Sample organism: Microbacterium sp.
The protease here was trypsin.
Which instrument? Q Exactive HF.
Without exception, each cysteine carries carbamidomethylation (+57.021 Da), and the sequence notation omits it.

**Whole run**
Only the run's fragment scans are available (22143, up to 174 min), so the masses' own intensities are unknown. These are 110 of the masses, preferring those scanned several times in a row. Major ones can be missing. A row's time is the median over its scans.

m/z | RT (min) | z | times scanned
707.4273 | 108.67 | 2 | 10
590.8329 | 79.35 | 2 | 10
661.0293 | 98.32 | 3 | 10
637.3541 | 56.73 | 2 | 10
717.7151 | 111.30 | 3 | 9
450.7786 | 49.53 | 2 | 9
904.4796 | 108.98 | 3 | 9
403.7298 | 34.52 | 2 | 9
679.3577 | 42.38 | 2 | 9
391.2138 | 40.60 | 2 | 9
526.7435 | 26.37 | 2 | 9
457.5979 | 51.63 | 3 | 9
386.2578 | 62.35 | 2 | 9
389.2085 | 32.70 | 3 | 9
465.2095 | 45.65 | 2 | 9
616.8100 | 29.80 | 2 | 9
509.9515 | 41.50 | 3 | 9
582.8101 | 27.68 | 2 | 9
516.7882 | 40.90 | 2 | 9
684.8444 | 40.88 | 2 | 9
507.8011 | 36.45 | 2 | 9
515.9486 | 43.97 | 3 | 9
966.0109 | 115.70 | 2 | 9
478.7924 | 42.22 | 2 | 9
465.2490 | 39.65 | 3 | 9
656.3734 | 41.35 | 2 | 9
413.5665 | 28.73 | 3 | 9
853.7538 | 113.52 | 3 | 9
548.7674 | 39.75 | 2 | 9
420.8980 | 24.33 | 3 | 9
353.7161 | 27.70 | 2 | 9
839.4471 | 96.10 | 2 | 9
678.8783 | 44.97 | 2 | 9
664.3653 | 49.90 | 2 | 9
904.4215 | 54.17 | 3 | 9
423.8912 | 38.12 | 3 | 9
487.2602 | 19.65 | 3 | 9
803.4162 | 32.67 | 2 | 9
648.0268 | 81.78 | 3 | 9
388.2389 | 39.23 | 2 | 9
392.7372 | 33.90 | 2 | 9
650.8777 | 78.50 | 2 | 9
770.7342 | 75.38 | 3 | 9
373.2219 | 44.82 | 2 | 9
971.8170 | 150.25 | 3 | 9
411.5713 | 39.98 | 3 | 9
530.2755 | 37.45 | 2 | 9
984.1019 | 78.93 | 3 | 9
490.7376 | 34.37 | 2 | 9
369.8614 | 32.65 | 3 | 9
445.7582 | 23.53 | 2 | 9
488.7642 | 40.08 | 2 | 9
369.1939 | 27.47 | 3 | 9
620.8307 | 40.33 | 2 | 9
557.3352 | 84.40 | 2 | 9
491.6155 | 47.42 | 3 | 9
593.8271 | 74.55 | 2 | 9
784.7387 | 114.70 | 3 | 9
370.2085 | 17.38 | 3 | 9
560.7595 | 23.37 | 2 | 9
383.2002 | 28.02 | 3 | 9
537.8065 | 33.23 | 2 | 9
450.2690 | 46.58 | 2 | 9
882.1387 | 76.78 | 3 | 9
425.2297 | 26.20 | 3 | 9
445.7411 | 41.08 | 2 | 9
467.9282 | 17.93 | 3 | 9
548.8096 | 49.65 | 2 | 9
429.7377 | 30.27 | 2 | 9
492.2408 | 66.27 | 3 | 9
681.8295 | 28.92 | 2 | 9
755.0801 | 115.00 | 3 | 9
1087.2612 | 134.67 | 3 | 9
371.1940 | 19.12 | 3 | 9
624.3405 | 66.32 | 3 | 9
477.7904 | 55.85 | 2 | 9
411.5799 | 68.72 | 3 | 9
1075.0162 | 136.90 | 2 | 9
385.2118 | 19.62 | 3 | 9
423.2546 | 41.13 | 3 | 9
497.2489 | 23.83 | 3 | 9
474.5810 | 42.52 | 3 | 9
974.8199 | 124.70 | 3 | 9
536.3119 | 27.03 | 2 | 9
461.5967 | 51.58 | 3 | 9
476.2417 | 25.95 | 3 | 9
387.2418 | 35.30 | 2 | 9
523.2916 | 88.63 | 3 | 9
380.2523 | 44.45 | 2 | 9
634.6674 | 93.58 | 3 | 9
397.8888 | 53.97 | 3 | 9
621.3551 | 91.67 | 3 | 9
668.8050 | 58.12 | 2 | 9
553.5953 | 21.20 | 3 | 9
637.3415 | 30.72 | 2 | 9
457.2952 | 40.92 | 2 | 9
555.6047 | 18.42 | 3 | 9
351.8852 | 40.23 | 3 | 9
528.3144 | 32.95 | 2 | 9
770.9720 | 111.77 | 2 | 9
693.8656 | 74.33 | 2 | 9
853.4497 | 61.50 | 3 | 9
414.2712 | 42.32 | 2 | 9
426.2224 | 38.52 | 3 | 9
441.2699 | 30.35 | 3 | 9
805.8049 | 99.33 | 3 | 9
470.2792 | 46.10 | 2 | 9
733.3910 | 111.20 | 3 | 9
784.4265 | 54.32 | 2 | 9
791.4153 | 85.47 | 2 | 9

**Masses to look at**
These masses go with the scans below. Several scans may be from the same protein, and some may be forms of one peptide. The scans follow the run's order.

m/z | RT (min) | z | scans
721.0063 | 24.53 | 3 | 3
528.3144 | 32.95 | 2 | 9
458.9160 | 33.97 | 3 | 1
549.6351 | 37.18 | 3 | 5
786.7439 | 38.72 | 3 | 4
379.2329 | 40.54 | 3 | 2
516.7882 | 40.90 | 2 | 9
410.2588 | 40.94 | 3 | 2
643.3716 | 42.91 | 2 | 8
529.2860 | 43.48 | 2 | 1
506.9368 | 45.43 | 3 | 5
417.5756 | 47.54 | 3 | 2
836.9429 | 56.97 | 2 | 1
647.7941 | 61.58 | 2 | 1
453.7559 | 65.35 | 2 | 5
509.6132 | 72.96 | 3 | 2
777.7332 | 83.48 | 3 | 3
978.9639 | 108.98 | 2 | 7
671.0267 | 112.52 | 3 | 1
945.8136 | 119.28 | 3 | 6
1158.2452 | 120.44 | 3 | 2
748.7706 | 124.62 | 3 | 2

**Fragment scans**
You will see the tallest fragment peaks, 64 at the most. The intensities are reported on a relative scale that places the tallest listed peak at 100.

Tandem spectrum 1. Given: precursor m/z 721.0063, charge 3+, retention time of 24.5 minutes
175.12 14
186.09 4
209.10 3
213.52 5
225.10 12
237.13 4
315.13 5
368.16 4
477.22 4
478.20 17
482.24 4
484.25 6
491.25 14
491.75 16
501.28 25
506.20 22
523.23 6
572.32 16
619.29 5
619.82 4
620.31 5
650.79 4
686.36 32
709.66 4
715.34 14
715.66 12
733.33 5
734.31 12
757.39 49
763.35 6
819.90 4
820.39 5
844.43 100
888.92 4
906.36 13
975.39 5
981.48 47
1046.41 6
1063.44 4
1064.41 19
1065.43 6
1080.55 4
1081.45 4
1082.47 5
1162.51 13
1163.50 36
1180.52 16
Candidate: QGEAHLDGDSAVHSANAPQTR
P(correct): 99%
Competing matches: none
Ion assignments: {"844.43": "y8", "757.39": "y7", "981.48": "y9", "1163.50": "b12-NH3", "686.36": "y6", "501.28": "y4", "506.20": "b5-NH3", "572.32": "y5", "491.75": "y9++ isotope", "1180.52": "b12", "715.34": "precursor-NH3+++", "175.12": "y1", "491.25": "y9++", "906.36": "b9-NH3", "1162.51": "b12-H2O", "734.31": "b7-NH3", "225.10": "internal HS", "523.23": "b5", "763.35": "y15++", "484.25": "y4-NH3", "619.29": "b6-NH3", "733.33": "b7-H2O", "315.13": "b3", "820.39": "y16++ isotope", "1063.44": "b11-H2O", "1081.45": "b11", "1080.55": "y10", "482.24": "y9-H2O++", "619.82": "y12++", "186.09": "b2", "237.13": "internal VH", "819.90": "y16++", "368.16": "b4-H2O", "209.10": "internal AH"}

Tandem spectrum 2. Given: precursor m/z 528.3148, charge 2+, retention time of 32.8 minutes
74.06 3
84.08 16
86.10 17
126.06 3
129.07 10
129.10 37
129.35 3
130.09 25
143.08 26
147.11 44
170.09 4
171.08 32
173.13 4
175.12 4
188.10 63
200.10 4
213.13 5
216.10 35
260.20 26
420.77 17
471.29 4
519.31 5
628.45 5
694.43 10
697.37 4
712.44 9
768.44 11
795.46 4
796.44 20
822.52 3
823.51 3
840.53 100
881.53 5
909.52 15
Candidate: NTPDRLVLK
P(correct): 99%
Competing matches: none
Ion assignments: {"840.53": "y7", "188.10": "a2", "147.11": "y1", "129.10": "y1-H2O", "216.10": "b2", "260.20": "y2", "130.09": "y1-NH3", "796.44": "b7", "86.10": "L/I immonium", "420.77": "y7++", "84.08": "K-NH3 immonium", "909.52": "b8", "768.44": "a7", "694.43": "internal PDRLVL", "519.31": "precursor-H2O++", "628.45": "y5", "881.53": "a8", "471.29": "y8++", "697.37": "b6", "74.06": "T immonium", "822.52": "y7-H2O", "823.51": "y7-NH3"}

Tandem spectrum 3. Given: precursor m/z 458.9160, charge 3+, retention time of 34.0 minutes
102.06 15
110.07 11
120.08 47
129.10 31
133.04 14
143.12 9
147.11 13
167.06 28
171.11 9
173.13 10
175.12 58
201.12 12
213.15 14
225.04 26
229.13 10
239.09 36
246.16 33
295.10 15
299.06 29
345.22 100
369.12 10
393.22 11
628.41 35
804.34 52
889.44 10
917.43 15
Candidate: ADRSTSEGLIVAR
P(correct): 99%
Competing matches: none
Ion assignments: {"345.22": "y3", "175.12": "y1", "804.34": "b8", "628.41": "y6", "246.16": "y2", "917.43": "b9", "102.06": "E immonium", "889.44": "a9", "229.13": "y2-NH3", "143.12": "internal GL-CO", "171.11": "internal GL"}

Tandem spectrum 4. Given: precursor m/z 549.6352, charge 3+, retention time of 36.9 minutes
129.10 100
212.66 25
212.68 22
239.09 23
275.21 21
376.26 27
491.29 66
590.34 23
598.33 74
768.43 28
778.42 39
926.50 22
Candidate: ALREQLGTGMVDTKK
P(correct): 99%
Competing matches: none
Ion assignments: {"129.10": "y1-H2O", "598.33": "b5", "491.29": "y4", "778.42": "y7", "768.43": "b7", "376.26": "y3", "590.34": "y5", "926.50": "b9", "275.21": "y2"}

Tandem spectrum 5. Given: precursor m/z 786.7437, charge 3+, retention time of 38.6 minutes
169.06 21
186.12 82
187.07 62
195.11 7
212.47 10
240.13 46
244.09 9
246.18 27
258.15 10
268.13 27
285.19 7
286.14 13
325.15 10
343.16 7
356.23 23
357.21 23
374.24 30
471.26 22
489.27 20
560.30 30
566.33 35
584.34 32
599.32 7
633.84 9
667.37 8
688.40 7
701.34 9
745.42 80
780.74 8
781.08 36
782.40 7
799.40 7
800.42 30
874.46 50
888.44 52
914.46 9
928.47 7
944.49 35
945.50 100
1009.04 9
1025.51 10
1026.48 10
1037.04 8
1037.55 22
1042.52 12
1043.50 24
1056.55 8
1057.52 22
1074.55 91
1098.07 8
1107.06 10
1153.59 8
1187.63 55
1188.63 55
Candidate: no confident match

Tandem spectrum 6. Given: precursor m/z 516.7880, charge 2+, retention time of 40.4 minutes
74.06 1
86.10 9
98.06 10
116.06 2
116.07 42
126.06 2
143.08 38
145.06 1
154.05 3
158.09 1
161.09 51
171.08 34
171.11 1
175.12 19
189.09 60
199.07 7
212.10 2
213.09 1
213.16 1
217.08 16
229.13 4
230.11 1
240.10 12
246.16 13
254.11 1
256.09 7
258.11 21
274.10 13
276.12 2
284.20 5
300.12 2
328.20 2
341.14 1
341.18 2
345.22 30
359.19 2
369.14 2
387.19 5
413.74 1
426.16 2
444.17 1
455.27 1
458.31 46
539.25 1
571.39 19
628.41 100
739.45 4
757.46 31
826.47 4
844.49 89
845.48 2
Compared with scan 3, this peptide measures about 342.16 Da lighter. Shared peaks include scan 3's y1, y2, y3 and y6.
Candidate: STSEGLIVAR
P(correct): 99%
Competing matches: none
Ion assignments: {"628.41": "y6", "844.49": "y8", "189.09": "b2", "161.09": "a2", "458.31": "y4", "171.08": "b2-H2O", "757.46": "y7", "345.22": "y3", "258.11": "b3-H2O", "175.12": "y1", "571.39": "y5", "217.08": "internal SE", "246.16": "y2", "274.10": "internal SEG", "86.10": "L/I immonium", "256.09": "internal SEG-H2O", "199.07": "internal SE-H2O", "387.19": "internal SEGL", "284.20": "internal GLI", "826.47": "y8-H2O", "229.13": "y2-NH3", "739.45": "y7-H2O", "328.20": "y3-NH3", "276.12": "b3", "444.17": "b5-H2O", "74.06": "T immonium", "413.74": "y8-H2O++", "171.11": "internal GL", "158.09": "y1-NH3", "213.16": "internal IV"}

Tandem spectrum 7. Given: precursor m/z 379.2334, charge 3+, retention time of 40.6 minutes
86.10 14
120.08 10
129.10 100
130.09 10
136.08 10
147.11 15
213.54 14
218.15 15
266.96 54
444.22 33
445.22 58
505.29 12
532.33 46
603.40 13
Candidate: LRVYVTSVAK
P(correct): 90%
Competing matches: none
Ion assignments: {"129.10": "y1-H2O", "532.33": "b4", "218.15": "y2", "147.11": "y1", "86.10": "L/I immonium", "505.29": "y5", "136.08": "Y immonium", "130.09": "y1-NH3"}

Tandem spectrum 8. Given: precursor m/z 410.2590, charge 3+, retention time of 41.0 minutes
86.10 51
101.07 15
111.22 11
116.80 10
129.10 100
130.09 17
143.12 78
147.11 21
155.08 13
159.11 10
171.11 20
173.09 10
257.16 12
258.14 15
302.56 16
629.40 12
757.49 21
Candidate: VATTVKQILQK
P(correct): 90%
Competing matches: none
Ion assignments: {"129.10": "y1-H2O", "143.12": "a2", "86.10": "L/I immonium", "147.11": "y1", "757.49": "y6", "171.11": "b2", "130.09": "y1-NH3", "101.07": "Q immonium", "258.14": "y2-NH3", "155.08": "internal AT-H2O", "629.40": "y5", "257.16": "y2-H2O", "173.09": "internal AT"}

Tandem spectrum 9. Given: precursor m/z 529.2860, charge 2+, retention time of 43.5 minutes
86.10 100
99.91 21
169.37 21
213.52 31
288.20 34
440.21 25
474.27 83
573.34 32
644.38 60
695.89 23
Candidate: LDNAAVGELR
P(correct): 90%
Competing matches: none
Ion assignments: {"86.10": "L/I immonium", "474.27": "y4", "644.38": "y6", "288.20": "y2", "573.34": "y5"}

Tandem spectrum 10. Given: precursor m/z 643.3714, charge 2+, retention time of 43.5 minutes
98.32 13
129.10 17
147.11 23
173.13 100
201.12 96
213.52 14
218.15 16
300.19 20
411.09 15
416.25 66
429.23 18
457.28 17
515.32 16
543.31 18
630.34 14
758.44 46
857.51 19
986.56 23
Candidate: SLVEVKDVPTAK
P(correct): 99%
Competing matches: none
Ion assignments: {"173.13": "a2", "201.12": "b2", "416.25": "y4", "758.44": "y7", "147.11": "y1", "986.56": "y9", "300.19": "b3", "857.51": "y8", "543.31": "y10++", "429.23": "b4", "129.10": "y1-H2O", "218.15": "y2", "515.32": "y5", "630.34": "y6"}

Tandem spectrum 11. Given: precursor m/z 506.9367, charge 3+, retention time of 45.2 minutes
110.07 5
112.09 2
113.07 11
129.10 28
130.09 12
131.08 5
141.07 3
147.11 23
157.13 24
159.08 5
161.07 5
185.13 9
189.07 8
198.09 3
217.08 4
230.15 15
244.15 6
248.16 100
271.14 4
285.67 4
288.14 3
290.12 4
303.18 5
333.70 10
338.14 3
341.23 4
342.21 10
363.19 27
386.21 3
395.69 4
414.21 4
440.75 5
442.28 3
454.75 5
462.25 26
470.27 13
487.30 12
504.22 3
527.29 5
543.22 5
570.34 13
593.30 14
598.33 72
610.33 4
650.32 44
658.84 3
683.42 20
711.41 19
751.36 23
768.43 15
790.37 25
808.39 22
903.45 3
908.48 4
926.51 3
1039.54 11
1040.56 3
Against scan 4, the neutral mass is about 128.10 Da lighter. The peaks in common include scan 4's b5, b7 and b9. Moved by the same mass: that scan's y2 to 147.11 (y1 here), y3 to 248.16 (y2 here), y4 to 363.19 (y3 here), y5 to 462.25 (y4 here), y7 to 650.32 (y6 here).
Candidate: ALREQLGTGMVDTK
P(correct): 99%
Competing matches: none
Ion assignments: {"248.16": "y2", "598.33": "b5", "650.32": "y6", "129.10": "y1-H2O", "363.19": "y3", "462.25": "y4", "790.37": "y8-H2O", "157.13": "a2", "147.11": "y1", "751.36": "y7", "808.39": "y8", "683.42": "a6", "711.41": "b6", "768.43": "b7", "230.15": "y2-H2O", "593.30": "y5", "570.34": "a5", "470.27": "b4", "130.09": "y1-NH3", "1039.54": "b10-H2O", "185.13": "b2", "189.07": "internal GM", "527.29": "internal LREQ", "159.08": "internal GT", "454.75": "b9-H2O++", "131.08": "internal GT-CO", "161.07": "internal GM-CO", "341.23": "b3", "908.48": "b9-H2O", "290.12": "internal TGM", "414.21": "internal REQ", "217.08": "internal DT", "395.69": "y8-H2O++", "141.07": "internal GT-H2O", "658.84": "y12-H2O++", "903.45": "y9-H2O", "442.28": "a4", "926.51": "b9", "288.14": "internal GMV", "112.09": "R-NH3 immonium"}

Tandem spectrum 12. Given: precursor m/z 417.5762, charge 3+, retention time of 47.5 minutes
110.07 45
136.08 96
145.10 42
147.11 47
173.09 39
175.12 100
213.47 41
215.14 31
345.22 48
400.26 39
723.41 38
Candidate: ATEILHSVPGVK
P(correct): 90%
Competing matches: none
Ion assignments: {"147.11": "y1", "110.07": "H immonium", "145.10": "a2", "400.26": "y4", "173.09": "b2", "723.41": "y7"}

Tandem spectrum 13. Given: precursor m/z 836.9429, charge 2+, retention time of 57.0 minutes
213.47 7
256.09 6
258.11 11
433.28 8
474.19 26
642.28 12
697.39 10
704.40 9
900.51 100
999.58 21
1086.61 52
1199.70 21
Candidate: DTGEAISVPVGDVTKGK
P(correct): 90%
Competing matches: none
Ion assignments: {"900.51": "y9", "1086.61": "y11", "474.19": "b5", "1199.70": "y12", "999.58": "y10", "258.11": "internal GEA", "704.40": "y7", "433.28": "y4", "256.09": "b3-H2O"}

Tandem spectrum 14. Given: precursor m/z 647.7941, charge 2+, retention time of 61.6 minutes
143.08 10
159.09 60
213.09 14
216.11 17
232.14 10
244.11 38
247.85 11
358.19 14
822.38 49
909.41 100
Candidate: AAGWSGDAEAFGR
P(correct): 90%
Competing matches: none
Ion assignments: {"909.41": "y9", "159.09": "W immonium", "822.38": "y8", "244.11": "internal GW", "216.11": "internal GW-CO", "143.08": "b2", "232.14": "y2"}

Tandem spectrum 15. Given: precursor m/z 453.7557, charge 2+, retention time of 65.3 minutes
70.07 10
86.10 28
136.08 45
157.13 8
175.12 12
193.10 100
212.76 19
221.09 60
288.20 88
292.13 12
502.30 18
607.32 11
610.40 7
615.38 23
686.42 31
Candidate: GYALVDIR
P(correct): 99%
Competing matches: none
Ion assignments: {"193.10": "a2", "288.20": "y2", "221.09": "b2", "136.08": "Y immonium", "686.42": "y6", "86.10": "L/I immonium", "615.38": "y5", "502.30": "y4", "175.12": "y1", "292.13": "b3"}

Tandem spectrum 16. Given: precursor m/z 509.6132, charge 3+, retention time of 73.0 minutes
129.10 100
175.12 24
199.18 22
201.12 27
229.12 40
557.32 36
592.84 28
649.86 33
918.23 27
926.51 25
Candidate: LDNAAVGELRELAR
P(correct): 90%
Competing matches: none
Ion assignments: {"229.12": "b2", "557.32": "y10++", "649.86": "y12++", "592.84": "y11++", "201.12": "a2", "926.51": "y8-NH3", "175.12": "y1"}

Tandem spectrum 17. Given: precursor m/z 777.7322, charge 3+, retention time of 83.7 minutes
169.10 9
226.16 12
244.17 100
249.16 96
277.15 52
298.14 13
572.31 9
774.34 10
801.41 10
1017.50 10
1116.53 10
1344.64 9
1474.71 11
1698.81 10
Candidate: YILGPAELDGTAITDASAGRDPK
P(correct): 90%
Competing matches: none
Ion assignments: {"244.17": "y2", "249.16": "a2", "277.15": "b2", "298.14": "internal PAE", "226.16": "y2-H2O", "1474.71": "y15", "1017.50": "y10", "801.41": "y8", "169.10": "internal PA", "572.31": "y5"}

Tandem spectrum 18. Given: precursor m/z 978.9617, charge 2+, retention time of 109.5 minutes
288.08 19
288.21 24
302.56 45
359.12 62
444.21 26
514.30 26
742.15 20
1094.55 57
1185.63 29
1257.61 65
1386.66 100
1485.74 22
Candidate: GDDALVEYFNTQLTDGAK
P(correct): 90%
Competing matches: none
Ion assignments: {"1386.66": "y12", "1257.61": "y11", "359.12": "b4", "1094.55": "y10", "1485.74": "y13", "288.08": "b3"}

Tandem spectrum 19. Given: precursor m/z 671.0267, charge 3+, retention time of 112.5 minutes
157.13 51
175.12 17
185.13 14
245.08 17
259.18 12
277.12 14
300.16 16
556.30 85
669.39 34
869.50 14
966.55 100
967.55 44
Candidate: ALDEFEVAGLPTVIPFHR
P(correct): 90%
Competing matches: none
Ion assignments: {"966.55": "y8", "556.30": "y4", "157.13": "a2", "669.39": "y5", "245.08": "internal DE", "175.12": "y1", "300.16": "b3", "869.50": "y7", "185.13": "b2", "277.12": "internal EF"}

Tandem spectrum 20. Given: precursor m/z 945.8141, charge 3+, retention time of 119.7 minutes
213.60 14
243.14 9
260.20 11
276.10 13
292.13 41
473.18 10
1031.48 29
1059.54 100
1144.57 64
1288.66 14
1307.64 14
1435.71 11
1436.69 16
Candidate: KSTLEVEDEIYQIEVPMEDVVEIK
P(correct): 90%
Competing matches: none
Ion assignments: {"1059.54": "y9", "1144.57": "b10", "292.13": "internal YQ", "1031.48": "b9", "1307.64": "b11", "260.20": "y2", "1435.71": "b12", "243.14": "internal LE"}

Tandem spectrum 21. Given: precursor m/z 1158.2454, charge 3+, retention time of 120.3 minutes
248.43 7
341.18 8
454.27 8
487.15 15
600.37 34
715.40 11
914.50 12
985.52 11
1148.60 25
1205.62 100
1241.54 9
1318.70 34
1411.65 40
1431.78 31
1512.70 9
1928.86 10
Candidate: unassigned

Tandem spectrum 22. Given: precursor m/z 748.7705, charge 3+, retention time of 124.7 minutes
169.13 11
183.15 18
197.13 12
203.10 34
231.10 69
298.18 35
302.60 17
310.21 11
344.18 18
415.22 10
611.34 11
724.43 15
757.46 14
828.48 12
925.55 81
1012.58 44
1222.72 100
Candidate: TELAPVLVGAAPLSPADVVAVVR
P(correct): 90%
Competing matches: none
Ion assignments: {"1222.72": "y12", "925.55": "y9", "231.10": "b2", "1012.58": "y10", "298.18": "internal PLS", "203.10": "a2", "344.18": "b3", "724.43": "b7", "757.46": "y7", "197.13": "internal PV", "169.13": "internal PV-CO", "611.34": "b6", "415.22": "b4"}

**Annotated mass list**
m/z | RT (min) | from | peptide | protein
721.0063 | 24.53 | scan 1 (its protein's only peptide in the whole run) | QGEAHLDGDSAVHSANAPQTR | DUF5302 domain-containing protein (A0ACD4B241) (rests on one peptide)
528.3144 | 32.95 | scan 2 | NTPDRLVLK | rpmG
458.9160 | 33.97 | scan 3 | ADRSTSEGLIVAR | tsf
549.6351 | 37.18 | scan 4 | ALREQLGTGMVDTKK | tsf
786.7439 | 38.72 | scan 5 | unassigned | -
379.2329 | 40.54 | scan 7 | LRVYVTSVAK | nusA
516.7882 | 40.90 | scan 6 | STSEGLIVAR | tsf
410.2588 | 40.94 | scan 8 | VATTVKQILQK | atpD
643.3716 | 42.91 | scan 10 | SLVEVKDVPTAK | nusG
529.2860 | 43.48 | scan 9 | LDNAAVGELR | Putative polyprenyl synthetase (A0A4Y4B729)
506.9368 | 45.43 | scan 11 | ALREQLGTGMVDTK | tsf
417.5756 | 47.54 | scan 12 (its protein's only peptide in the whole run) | ATEILHSVPGVK | Glycoside hydrolase family 1 protein (A0AAD3X3M7) (rests on one peptide)
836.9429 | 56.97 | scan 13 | DTGEAISVPVGDVTKGK | atpD
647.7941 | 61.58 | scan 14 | AAGWSGDAEAFGR | Putative polyprenyl synthetase (A0A4Y4B729)
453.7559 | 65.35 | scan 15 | GYALVDIR | ndk
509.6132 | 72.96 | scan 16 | LDNAAVGELRELAR | Putative polyprenyl synthetase (A0A4Y4B729)
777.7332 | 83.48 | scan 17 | YILGPAELDGTAITDASAGRDPK | secD
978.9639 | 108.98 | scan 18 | GDDALVEYFNTQLTDGAK | ABC transporter substrate-binding protein (A0A4Y4B383)
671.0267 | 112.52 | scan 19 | ALDEFEVAGLPTVIPFHR | ATP-grasp domain-containing protein (A0A4Y4B6G9)
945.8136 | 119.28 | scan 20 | KSTLEVEDEIYQIEVPMEDVVEIK | nusG
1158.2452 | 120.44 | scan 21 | unassigned | -
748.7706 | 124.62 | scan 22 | TELAPVLVGAAPLSPADVVAVVR | hutH

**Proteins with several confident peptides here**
- Scans 3, 4, 6 and 11: 4 peptides of Translation elongation factor Ts (tsf, A0ACD4B1G6, Microbacterium maritypicum). These scans cover residues 11-25 and 53-65 of its 275 residues.
- Scans 8 and 13: 2 peptides of F0F1 ATP synthase subunit beta (atpD, A0ACD4B2A3, Microbacterium maritypicum). These scans cover residues 87-103 and 376-386 of its 484 residues.
- Scans 9, 14 and 16: 3 peptides of Putative polyprenyl synthetase (MLI01_10950, A0A4Y4B729, Microbacterium maritypicum). These scans cover residues 119-131 and 342-355 of its 362 residues.
- Scans 10 and 20: 2 peptides of Transcription termination/antitermination protein NusG (nusG, A0A4Y4B1A2, Microbacterium maritypicum). These scans cover residues 179-202 and 262-273 of its 347 residues.